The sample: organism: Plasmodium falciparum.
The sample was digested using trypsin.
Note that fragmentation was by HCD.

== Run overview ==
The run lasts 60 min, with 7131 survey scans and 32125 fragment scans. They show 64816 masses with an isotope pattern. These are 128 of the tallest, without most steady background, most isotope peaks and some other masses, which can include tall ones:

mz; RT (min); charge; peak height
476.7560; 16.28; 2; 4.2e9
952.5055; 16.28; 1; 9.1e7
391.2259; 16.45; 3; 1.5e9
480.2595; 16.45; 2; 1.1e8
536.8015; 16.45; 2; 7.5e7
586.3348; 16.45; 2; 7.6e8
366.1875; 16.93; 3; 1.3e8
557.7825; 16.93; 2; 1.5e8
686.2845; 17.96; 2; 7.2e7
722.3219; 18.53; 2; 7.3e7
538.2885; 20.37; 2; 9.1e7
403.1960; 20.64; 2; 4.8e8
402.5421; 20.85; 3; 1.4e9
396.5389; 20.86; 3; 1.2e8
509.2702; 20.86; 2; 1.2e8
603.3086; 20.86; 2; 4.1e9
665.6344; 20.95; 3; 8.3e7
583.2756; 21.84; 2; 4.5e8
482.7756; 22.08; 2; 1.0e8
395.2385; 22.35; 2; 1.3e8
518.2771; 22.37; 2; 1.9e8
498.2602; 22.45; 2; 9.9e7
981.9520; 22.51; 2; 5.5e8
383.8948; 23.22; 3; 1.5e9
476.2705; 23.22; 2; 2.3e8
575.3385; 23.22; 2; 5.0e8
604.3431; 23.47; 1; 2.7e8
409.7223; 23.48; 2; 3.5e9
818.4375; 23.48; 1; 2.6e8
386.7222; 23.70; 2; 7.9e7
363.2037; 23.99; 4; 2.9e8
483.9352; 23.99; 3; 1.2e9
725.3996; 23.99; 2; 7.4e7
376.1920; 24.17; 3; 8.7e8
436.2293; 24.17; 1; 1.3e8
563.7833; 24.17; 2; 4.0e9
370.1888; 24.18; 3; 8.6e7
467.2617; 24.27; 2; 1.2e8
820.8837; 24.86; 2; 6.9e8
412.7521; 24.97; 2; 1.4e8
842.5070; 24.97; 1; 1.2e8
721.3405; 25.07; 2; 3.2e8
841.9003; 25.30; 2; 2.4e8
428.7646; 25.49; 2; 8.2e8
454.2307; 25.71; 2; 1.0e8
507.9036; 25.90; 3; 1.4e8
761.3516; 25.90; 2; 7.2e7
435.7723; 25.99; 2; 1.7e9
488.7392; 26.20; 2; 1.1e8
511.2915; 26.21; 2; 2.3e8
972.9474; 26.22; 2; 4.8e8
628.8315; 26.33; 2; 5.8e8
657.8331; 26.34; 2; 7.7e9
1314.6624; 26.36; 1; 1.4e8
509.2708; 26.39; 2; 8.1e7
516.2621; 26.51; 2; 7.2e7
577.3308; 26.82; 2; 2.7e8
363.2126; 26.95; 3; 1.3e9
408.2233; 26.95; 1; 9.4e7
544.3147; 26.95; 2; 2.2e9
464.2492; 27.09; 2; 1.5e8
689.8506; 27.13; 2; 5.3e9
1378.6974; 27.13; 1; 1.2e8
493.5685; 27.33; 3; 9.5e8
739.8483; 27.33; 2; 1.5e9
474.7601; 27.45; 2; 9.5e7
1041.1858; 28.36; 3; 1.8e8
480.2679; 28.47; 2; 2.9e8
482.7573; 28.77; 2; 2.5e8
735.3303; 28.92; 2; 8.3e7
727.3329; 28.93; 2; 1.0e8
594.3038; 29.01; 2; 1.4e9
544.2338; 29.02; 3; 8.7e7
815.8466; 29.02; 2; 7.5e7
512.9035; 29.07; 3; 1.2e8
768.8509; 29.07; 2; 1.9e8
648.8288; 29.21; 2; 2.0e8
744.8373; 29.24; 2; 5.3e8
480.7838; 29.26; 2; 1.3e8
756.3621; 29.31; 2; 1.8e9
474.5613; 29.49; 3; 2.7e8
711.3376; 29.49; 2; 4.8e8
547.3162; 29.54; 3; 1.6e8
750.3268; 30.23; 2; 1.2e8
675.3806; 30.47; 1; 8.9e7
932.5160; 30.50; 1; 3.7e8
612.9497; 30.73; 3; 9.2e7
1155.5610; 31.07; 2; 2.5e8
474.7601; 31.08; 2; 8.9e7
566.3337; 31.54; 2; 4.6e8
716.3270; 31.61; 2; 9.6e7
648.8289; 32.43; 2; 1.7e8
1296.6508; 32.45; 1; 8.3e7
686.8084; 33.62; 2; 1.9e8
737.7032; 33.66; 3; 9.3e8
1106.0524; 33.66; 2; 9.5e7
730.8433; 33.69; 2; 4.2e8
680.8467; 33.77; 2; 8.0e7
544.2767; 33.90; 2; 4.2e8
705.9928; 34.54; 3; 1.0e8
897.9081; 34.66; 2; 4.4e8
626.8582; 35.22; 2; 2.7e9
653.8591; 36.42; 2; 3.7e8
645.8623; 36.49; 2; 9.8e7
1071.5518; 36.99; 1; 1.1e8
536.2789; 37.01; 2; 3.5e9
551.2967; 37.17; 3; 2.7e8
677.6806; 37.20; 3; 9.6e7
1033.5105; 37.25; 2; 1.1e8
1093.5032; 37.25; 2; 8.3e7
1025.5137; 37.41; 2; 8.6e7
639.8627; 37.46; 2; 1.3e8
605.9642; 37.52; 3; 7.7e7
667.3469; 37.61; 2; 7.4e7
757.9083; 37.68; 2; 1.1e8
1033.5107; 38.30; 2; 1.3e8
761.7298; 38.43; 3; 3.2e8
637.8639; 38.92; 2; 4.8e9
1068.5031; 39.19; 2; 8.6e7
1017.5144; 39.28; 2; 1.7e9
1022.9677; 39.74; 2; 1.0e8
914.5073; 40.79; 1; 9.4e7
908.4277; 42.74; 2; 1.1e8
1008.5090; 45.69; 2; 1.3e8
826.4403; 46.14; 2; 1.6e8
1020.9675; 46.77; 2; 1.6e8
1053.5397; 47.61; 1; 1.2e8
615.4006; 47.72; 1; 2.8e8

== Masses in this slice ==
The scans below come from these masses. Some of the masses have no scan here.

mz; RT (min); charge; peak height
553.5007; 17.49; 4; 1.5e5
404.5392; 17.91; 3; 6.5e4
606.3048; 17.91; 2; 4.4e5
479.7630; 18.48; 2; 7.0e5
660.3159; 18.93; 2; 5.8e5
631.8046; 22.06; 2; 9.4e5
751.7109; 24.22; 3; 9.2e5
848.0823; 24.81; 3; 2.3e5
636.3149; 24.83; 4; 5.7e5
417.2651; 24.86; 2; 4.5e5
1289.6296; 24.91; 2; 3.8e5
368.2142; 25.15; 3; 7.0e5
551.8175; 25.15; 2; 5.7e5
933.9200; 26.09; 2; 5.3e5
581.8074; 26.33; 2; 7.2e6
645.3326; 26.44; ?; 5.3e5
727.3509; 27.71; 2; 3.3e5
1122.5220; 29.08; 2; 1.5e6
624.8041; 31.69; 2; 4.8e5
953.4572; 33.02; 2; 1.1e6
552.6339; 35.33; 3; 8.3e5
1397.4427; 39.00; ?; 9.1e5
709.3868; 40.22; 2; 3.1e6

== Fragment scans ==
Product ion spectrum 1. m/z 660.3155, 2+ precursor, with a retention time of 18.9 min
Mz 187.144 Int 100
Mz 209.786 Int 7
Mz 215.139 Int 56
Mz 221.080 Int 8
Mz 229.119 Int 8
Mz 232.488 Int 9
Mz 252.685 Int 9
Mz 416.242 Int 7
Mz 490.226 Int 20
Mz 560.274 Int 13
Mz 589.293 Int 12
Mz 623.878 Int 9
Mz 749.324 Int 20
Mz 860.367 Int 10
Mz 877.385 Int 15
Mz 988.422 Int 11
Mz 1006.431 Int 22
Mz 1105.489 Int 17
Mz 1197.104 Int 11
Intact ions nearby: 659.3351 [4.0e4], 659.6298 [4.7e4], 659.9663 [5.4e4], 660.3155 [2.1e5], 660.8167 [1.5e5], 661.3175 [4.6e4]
What each peak is: a2 187.144 | b2 215.139 | int. VE 229.119 | y4 490.226 | y5 589.293 | y6 749.324 | y7-17 860.367 | y7 877.385 | y8-18 988.422 | y8 1006.431 | y9 1105.489
Proposed sequence: TLVEQC[Carbamidomethyl]VNNDK [0.99]

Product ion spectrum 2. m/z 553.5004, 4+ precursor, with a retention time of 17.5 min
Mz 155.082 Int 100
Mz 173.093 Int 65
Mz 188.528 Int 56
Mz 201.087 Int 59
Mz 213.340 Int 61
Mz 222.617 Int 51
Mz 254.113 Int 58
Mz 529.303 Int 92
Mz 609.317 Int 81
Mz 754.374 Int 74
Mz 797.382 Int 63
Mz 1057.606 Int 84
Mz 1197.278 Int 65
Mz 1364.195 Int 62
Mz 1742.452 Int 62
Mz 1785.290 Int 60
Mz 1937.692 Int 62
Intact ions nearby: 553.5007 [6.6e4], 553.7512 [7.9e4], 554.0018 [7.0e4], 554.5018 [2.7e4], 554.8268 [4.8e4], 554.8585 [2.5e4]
What each peak is: a2 173.093 | b2 201.087 | b3-18 254.113 | y9^2 529.303 | y10^2 609.317 | y14^2 797.382 | y9 1057.606
Proposed sequence: EAAEGC[Carbamidomethyl]STGMC[Carbamidomethyl]PLKNNDTKK [0.60]; alternatively anything else [0.40]

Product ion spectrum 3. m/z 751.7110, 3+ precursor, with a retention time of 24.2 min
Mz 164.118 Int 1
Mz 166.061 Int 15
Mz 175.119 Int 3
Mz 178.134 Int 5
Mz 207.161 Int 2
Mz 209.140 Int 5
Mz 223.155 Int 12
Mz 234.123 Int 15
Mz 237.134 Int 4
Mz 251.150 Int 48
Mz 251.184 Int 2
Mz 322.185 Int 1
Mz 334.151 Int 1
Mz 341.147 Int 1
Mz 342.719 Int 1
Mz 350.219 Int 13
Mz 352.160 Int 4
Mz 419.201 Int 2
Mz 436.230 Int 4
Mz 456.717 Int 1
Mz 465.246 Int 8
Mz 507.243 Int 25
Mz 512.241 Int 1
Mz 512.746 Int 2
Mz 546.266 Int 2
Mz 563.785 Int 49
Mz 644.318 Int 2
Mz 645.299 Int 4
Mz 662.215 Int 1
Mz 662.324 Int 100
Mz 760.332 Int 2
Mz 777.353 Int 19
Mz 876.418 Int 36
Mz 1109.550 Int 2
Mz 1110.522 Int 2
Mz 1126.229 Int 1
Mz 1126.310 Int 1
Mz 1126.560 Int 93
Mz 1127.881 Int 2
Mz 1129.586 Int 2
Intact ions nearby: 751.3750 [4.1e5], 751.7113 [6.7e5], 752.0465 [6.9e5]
What each peak is: nothing assigned
Proposed sequence: no peptide assigned

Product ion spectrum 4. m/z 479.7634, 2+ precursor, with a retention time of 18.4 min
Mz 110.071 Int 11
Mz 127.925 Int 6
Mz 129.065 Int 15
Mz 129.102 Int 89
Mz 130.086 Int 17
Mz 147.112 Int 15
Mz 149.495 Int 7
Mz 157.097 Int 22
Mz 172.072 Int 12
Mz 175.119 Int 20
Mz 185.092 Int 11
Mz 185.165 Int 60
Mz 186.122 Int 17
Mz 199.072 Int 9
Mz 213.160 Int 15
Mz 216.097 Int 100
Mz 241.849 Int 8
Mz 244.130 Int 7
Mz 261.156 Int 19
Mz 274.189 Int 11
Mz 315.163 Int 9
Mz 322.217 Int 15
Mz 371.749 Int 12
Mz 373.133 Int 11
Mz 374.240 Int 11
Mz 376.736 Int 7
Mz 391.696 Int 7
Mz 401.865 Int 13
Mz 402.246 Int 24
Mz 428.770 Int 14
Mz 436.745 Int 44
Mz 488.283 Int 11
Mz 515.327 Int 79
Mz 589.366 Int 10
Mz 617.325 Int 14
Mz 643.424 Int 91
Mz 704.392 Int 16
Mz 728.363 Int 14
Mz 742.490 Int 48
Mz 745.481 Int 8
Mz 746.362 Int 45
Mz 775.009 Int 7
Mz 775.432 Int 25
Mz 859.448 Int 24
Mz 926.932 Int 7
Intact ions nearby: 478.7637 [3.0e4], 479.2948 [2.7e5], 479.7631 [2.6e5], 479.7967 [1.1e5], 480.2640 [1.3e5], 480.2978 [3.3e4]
What each peak is: y1-18 129.102 | y1-17 130.086 | y1 147.112 | a2 185.165 | b2 213.160 | y2-17 244.130 | y2 261.156 | int. EEN 373.133 | y3 374.240 | y4 488.283 | y5 617.325 | y6-18 728.363 | y6 746.362 | y7 859.448
Proposed sequence: VLEENINK [0.99]

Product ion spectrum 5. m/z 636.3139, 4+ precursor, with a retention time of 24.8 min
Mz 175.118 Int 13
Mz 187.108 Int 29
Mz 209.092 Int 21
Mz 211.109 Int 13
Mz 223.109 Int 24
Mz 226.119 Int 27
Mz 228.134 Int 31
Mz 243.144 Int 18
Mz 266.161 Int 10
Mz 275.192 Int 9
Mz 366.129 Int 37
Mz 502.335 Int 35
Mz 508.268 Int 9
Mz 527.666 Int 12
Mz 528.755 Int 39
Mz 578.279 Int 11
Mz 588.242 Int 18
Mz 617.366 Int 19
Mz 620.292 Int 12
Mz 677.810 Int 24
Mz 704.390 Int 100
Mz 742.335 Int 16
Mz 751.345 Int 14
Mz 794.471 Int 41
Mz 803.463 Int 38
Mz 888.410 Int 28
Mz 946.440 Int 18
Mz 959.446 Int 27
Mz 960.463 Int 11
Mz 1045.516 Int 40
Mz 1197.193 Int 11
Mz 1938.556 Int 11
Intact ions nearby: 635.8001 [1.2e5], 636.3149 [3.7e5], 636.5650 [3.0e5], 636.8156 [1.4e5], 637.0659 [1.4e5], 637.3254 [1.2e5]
What each peak is: y1 175.118 | b2-17 226.119 | b2 243.144 | y4 502.335 | y5 617.366 | b12^2 620.292 | b13^2 677.810 | y6 704.390 | b14^2 742.335 | y7 803.463
Proposed sequence: NKPDISTSSHATDEQQVSDTLIR [0.90]

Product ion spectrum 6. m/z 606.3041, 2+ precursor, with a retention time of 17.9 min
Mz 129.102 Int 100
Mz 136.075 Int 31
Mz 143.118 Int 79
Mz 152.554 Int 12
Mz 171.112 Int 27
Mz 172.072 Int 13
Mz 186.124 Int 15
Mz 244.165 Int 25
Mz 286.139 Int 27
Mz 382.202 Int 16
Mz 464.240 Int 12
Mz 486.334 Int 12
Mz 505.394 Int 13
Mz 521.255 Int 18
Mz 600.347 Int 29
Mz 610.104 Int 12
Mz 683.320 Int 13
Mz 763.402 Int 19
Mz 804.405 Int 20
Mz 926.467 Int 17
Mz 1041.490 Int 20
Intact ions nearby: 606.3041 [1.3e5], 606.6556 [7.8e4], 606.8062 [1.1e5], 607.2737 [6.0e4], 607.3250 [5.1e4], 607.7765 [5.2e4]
What each peak is: y1-18 129.102 | imm(Y) 136.075 | a2 143.118 | b2 171.112 | y2 244.165 | b3 286.139 | y6^2 382.202 | y8^2 521.255 | y5 600.347 | y6 763.402 | y7 926.467 | y8 1041.490
Proposed sequence: GLDYYKNNPK [0.99]

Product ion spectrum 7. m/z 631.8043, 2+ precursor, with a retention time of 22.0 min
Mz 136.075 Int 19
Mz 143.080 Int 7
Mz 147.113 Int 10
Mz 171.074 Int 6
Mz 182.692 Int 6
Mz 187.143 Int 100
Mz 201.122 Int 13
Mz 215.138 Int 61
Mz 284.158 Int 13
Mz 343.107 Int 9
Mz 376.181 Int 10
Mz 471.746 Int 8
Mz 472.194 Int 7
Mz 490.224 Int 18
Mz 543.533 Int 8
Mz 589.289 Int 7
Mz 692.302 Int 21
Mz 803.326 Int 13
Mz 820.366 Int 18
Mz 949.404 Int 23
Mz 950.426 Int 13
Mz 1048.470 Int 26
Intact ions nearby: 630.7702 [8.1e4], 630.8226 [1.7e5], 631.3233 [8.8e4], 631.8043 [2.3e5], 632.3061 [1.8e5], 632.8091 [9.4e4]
Relative to scan 1, the neutral mass is about 57.02 Da lighter. Shared peaks include scan 1's b2, y4 and y5. Shifted by that mass: scan 1's y6 to 692.302, y7 to 820.366, y8 to 949.404, y9 to 1048.470.
What each peak is: y1 147.113 | a2 187.143 | b2 215.138 | y3 376.181 | y4 490.224 | y5 589.289 | y6 692.302 | y7-17 803.326 | y7 820.366 | y8 949.404 | y9 1048.470
Proposed sequence: TLVEQCVNNDK [0.99]

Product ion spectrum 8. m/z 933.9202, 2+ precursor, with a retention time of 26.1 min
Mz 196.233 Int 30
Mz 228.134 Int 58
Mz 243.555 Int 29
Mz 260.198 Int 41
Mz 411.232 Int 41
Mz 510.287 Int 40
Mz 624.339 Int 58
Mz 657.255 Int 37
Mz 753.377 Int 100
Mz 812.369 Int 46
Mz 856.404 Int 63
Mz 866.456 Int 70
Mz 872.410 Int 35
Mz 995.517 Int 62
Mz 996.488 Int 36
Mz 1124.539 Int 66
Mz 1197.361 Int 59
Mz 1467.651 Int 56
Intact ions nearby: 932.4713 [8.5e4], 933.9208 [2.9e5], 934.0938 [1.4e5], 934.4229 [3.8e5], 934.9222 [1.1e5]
What each peak is: int. IN 228.134 | y2 260.198 | y4 510.287 | y5 624.339 | y6 753.377 | y7 866.456 | y8 995.517 | y9 1124.539 | y12 1467.651
Proposed sequence: GDINNDNEEIENSYIK [0.99]

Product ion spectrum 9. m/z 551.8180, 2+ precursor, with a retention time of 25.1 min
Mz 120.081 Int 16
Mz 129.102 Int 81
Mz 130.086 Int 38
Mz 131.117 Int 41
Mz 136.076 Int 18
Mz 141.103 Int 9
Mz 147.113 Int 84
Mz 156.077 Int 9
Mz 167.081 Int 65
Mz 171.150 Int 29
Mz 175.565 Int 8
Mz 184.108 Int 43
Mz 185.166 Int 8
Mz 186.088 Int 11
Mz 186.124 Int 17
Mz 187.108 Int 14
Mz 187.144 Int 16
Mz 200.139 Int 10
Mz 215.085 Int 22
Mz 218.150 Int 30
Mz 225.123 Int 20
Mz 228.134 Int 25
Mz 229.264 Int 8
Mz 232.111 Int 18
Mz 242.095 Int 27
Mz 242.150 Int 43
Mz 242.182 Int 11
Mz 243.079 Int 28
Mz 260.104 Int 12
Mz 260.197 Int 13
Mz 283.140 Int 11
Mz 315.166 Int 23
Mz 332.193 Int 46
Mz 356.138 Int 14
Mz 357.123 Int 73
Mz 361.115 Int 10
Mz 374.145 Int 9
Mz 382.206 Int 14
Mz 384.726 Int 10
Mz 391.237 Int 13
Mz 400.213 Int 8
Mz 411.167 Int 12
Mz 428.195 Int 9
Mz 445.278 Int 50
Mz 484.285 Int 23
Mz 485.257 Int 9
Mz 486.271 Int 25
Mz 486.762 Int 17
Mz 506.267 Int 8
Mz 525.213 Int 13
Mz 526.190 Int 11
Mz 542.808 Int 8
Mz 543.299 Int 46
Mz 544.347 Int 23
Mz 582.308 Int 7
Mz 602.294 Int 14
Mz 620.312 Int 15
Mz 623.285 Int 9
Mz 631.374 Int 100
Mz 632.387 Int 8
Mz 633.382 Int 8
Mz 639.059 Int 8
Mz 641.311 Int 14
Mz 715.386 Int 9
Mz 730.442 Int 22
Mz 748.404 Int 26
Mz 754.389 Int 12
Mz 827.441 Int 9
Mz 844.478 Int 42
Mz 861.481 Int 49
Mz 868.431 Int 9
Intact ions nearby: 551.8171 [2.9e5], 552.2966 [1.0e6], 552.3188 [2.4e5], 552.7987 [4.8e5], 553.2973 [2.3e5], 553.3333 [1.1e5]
What each peak is: y1-18 129.102 | y1-17 130.086 | y1 147.113 | b2-17 225.123 | b2 242.150 | y2 260.197 | int. NDM 361.115 | y3 391.237 | int. QLKN 484.285 | y8-18^2 486.271 | y8-17^2 486.762 | y4 506.267 | precursor-18^2 542.808 | precursor-17^2 543.299 | y5-18 602.294 | y5 620.312 | y6 748.404 | y7 861.481
Proposed sequence: LQLKNDMLK [0.99]
Probably co-isolated: QMNVSVINAK (2+), giving y2 218.150 | y3 332.193 | y4 445.278 | y5 544.347 | y6 631.374 | y7 730.442

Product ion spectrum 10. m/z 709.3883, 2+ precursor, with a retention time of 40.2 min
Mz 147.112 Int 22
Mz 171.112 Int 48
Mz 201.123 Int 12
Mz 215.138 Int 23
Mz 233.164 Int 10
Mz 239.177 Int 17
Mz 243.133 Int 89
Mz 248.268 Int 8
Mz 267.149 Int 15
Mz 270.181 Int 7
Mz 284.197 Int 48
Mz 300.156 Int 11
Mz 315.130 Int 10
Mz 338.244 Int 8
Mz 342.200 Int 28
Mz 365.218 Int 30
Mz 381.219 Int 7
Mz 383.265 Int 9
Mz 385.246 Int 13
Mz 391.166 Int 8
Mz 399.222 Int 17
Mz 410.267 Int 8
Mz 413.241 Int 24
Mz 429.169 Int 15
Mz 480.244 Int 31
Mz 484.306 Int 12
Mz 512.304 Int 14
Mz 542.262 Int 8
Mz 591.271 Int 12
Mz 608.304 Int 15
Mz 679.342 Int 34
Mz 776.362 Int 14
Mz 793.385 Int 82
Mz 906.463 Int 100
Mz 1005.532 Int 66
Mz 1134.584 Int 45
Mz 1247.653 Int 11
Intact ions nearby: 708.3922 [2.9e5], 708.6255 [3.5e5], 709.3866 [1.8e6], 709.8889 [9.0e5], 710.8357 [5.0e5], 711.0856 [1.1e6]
What each peak is: y1 147.112 | b2 171.112 | y2-17 201.123 | int. LE-28 215.138 | int. LE 243.133 | b3 284.197 | int. AQD 315.130 | int. LEV 342.200 | y3 365.218 | a4 385.246 | b4 413.241 | int. NAQD 429.169 | y4 480.244 | b5 512.304 | y5-17 591.271 | y5 608.304 | y6 679.342 | y7-17 776.362 | y7 793.385 | y8 906.463 | y9 1005.532 | y10 1134.584 | y11 1247.653
Proposed sequence: GLLEVINAQDFAK [0.99]

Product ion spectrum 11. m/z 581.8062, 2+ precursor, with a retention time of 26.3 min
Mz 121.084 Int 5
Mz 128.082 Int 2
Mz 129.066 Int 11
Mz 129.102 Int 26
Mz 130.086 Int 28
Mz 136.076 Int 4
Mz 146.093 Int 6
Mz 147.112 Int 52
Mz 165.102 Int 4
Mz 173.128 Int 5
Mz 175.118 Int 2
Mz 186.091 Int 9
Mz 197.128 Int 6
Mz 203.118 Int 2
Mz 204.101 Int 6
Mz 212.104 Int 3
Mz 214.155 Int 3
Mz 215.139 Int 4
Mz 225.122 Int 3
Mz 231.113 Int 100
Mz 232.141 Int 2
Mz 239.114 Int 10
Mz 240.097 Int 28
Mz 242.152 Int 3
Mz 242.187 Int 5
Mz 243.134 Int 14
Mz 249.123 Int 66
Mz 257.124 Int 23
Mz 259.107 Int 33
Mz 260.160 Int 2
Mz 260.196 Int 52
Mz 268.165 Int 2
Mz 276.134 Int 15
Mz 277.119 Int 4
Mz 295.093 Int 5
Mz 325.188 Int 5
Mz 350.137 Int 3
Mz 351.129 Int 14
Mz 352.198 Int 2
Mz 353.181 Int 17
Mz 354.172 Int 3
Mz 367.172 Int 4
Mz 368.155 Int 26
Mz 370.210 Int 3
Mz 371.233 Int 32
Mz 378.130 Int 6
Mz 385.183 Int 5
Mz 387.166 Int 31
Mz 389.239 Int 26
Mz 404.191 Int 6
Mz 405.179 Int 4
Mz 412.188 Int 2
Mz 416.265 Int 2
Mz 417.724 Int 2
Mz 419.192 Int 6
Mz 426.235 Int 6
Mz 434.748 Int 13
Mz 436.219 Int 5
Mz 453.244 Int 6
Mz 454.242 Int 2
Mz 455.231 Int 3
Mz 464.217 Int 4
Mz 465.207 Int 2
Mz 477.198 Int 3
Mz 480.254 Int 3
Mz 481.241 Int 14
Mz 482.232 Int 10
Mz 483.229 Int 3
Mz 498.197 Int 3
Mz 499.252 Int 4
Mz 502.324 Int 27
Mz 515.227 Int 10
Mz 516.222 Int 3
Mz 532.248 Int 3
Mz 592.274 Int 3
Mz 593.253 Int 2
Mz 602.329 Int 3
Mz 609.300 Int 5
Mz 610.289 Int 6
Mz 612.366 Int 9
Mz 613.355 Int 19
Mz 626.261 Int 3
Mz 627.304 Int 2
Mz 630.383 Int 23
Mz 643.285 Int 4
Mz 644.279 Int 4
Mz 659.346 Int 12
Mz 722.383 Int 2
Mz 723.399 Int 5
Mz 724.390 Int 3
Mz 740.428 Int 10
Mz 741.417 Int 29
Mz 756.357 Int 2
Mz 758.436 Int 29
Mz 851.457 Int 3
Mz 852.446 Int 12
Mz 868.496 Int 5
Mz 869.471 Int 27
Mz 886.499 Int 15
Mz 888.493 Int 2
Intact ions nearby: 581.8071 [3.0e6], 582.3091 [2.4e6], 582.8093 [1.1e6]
What each peak is: y1-18 129.102 | y1-17 130.086 | y1 147.112 | int. QI-28 214.155 | int. IE-28 215.139 | int. IE-18 225.122 | int. QI 242.152 | y2-18 242.187 | int. IE 243.134 | a2 249.123 | int. QQ 257.124 | b2-18 259.107 | y2 260.196 | int. FQ 276.134 | b2 277.119 | int. QQI 370.210 | y3-18 371.233 | int. QQQ 385.183 | b3-18 387.166 | y3 389.239 | int. FQQ 404.191 | b3 405.179 | y7-18^2 434.748 | int. QQIE 499.252 | y4 502.324 | b4-18 515.227 | int. FQQQ 532.248 | y5-18 612.366 | y5-17 613.355 | y5 630.383 | b5-18 643.285 | y6-18 740.428 | y6-17 741.417 | y6 758.436 | y7-18 868.496 | y7-17 869.471 | y7 886.499
Proposed sequence: EFQQQIELK [0.99]

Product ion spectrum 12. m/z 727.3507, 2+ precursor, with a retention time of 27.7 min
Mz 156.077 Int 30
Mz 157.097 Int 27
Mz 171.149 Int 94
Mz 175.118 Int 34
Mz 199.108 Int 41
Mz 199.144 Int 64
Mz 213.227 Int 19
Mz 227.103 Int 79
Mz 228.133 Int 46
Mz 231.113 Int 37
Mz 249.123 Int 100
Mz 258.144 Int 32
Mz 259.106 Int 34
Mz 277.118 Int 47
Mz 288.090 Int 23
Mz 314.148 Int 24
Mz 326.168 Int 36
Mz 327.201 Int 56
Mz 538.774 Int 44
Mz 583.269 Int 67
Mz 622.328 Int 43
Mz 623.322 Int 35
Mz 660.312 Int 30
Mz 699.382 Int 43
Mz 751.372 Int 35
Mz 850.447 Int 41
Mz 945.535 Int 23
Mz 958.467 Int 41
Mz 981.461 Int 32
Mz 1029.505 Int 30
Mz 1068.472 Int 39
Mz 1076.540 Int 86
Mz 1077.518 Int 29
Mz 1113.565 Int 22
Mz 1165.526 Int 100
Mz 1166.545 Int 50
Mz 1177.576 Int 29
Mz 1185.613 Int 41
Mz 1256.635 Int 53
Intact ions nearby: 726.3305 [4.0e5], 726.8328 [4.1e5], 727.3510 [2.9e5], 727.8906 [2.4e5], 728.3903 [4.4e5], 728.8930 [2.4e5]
What each peak is: a2 249.123 | y2-17 258.144 | b2-18 259.106 | b2 277.118 | y9^2 538.774 | y5 623.322 | y6 751.372 | y7 850.447 | y9 1076.540 | y10 1177.576
Proposed sequence: EFTPEVQASW[Trp->Kynurenin]QK [0.40]; alternatively anything else [0.60]

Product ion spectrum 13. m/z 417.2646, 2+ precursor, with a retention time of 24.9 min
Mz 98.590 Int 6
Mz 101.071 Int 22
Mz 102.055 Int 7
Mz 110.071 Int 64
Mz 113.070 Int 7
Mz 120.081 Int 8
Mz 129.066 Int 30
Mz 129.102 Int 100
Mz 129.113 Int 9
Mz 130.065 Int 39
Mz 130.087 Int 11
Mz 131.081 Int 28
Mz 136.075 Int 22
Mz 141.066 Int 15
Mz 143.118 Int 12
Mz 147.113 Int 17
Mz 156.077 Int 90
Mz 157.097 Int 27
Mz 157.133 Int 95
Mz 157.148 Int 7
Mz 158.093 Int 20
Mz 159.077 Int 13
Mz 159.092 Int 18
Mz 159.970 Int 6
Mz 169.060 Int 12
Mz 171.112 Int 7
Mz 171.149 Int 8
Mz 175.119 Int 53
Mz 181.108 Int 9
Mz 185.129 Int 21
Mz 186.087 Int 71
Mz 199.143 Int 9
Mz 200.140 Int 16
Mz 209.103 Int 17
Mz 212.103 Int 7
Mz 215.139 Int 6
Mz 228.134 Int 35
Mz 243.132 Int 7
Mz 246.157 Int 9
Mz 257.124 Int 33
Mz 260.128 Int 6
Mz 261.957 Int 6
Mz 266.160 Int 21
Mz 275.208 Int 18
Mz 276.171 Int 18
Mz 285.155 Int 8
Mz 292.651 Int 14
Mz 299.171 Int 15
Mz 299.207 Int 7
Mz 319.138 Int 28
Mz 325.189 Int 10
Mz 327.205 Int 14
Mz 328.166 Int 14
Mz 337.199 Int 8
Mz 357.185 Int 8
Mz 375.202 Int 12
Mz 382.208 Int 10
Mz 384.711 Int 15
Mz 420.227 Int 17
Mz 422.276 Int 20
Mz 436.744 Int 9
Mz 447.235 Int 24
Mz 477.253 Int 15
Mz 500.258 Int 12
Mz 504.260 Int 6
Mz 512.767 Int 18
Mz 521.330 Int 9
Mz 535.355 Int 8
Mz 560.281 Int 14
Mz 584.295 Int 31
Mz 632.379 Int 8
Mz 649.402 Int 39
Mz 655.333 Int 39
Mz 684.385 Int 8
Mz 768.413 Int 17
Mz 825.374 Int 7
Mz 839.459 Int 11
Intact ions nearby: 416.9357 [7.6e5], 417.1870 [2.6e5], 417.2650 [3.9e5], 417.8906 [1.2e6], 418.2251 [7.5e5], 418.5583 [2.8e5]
What each peak is: imm(F) 120.081 | y1-18 129.102 | y1-17 130.087 | y1 147.113 | a2 157.133 | b2 185.129 | y2 275.208 | b3 299.171 | y3 422.276 | y4 535.355 | y5-17 632.379 | y5 649.402
Proposed sequence: ALNIFKK [0.95]

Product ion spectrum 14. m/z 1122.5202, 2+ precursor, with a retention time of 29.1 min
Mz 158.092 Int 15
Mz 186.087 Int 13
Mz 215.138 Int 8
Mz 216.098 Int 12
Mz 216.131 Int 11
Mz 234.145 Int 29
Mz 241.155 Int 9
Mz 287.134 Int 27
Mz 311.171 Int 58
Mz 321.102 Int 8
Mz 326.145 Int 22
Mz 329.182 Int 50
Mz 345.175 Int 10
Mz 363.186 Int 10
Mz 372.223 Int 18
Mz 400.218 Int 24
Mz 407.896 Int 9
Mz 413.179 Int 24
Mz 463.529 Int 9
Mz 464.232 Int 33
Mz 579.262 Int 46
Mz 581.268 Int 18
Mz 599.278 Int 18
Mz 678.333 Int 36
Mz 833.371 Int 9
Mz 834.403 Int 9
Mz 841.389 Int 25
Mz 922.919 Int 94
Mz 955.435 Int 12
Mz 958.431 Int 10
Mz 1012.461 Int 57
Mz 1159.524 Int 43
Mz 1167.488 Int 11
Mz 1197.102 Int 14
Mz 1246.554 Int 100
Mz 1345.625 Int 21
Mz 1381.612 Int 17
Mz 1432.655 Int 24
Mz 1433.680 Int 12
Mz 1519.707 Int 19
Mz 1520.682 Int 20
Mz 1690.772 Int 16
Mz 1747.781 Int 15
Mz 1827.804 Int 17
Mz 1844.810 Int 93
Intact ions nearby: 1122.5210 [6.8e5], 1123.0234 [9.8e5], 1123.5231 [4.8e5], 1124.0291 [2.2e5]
What each peak is: int. NA-28 158.092 | int. NA 186.087 | b2 215.138 | int. TN 216.098 | y2-18 216.131 | y2 234.145 | int. TNA 287.134 | b3-18 311.171 | int. PGGN 326.145 | b3 329.182 | y3-18 345.175 | y3 363.186 | a4 372.223 | b4 400.218 | int. PGGNS 413.179 | y4 464.232 | y5 579.262 | y6 678.333 | y7 841.389 | y18^2 922.919 | y8 955.435 | y19^2 958.431 | y9 1012.461 | y10 1159.524 | y11 1246.554 | y12 1345.625 | y13 1432.655 | y14 1519.707 | y16 1690.772 | y17 1747.781 | y18-17 1827.804 | y18 1844.810
Proposed sequence: ITNAPGGNSSVSFGNYVDTESK [0.99]

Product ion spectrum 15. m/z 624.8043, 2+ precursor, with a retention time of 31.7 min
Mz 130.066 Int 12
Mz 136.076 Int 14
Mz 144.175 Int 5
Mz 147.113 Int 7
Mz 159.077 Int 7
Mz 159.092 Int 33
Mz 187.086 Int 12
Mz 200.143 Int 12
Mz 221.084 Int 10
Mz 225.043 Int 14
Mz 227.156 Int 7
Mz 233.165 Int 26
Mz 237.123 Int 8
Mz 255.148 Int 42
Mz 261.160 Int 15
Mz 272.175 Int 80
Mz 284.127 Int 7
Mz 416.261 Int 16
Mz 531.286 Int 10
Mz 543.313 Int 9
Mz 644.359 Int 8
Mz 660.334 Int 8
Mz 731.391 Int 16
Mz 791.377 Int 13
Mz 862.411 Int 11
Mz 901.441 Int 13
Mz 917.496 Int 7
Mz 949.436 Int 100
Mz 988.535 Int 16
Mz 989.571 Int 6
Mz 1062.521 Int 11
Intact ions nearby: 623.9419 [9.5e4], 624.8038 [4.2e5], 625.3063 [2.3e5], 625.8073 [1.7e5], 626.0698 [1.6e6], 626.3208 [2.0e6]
What each peak is: int. SA 159.077 | imm(W) 159.092 | a2 272.175 | y3 416.261 | y4 531.286 | y5 660.334 | y6 791.377 | y7 862.411 | y8 949.436 | y9 1062.521
Proposed sequence: WISAMEDQLR [0.99]

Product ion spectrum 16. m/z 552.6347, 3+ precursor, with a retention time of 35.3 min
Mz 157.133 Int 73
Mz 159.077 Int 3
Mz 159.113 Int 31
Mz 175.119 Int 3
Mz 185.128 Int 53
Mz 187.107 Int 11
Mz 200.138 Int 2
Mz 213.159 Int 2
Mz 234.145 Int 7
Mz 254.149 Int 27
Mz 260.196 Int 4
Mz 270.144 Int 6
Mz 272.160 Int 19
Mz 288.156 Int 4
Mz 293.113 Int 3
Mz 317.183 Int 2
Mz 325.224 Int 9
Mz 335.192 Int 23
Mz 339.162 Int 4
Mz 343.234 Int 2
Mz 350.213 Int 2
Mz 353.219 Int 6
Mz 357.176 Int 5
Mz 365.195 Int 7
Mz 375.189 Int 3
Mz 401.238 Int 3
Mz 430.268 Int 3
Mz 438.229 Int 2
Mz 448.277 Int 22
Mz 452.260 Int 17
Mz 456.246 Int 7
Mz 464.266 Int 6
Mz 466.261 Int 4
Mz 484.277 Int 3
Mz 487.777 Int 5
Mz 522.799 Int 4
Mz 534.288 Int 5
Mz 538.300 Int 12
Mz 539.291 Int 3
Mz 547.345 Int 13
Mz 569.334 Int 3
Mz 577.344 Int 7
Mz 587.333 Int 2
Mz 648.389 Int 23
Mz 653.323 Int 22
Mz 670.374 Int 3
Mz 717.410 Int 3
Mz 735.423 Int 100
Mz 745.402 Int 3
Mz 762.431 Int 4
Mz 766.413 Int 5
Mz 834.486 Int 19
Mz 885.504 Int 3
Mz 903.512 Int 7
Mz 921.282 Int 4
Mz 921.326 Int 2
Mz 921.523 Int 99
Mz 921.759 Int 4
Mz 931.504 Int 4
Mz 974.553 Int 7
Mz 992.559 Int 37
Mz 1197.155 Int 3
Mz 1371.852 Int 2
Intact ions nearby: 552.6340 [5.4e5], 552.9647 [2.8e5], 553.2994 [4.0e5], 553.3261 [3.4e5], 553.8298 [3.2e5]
What each peak is: y1 175.119 | a2 200.138 | b3 365.195 | y6-17^2 375.189 | b4 464.266 | y4 538.300 | b5 577.344 | b6 648.389 | y5 653.323 | b7-17 745.402 | b7 762.431 | y6 766.413
Proposed sequence: NIHVIANQLDSYLR [0.75]; alternatively NLHVIANQLDSYLR [0.15]
The sequence fits with Ile and with Leu.

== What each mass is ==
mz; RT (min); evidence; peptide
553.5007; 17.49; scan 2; EAAEGC[Carbamidomethyl]STGMC[Carbamidomethyl]PLKNNDTKK (uncertain)
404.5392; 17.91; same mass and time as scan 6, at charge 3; GLDYYKNNPK
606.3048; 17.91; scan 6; GLDYYKNNPK
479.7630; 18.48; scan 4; VLEENINK
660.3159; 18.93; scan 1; TLVEQC[Carbamidomethyl]VNNDK
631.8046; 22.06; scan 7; TLVEQCVNNDK
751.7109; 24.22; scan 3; not assigned
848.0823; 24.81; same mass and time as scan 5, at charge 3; NKPDISTSSHATDEQQVSDTLIR
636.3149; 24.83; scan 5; NKPDISTSSHATDEQQVSDTLIR
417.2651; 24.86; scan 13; ALNIFKK
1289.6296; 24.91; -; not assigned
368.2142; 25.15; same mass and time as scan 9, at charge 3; LQLKNDMLK
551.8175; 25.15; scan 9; LQLKNDMLK
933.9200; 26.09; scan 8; GDINNDNEEIENSYIK
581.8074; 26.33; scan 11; EFQQQIELK
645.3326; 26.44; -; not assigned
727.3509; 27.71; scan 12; EFTPEVQASW[Trp->Kynurenin]QK (only a guess)
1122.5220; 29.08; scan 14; ITNAPGGNSSVSFGNYVDTESK
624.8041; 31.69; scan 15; WISAMEDQLR
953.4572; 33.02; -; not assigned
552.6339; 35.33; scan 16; NIHVIANQLDSYLR (I or L uncertain)
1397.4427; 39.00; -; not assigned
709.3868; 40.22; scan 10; GLLEVINAQDFAK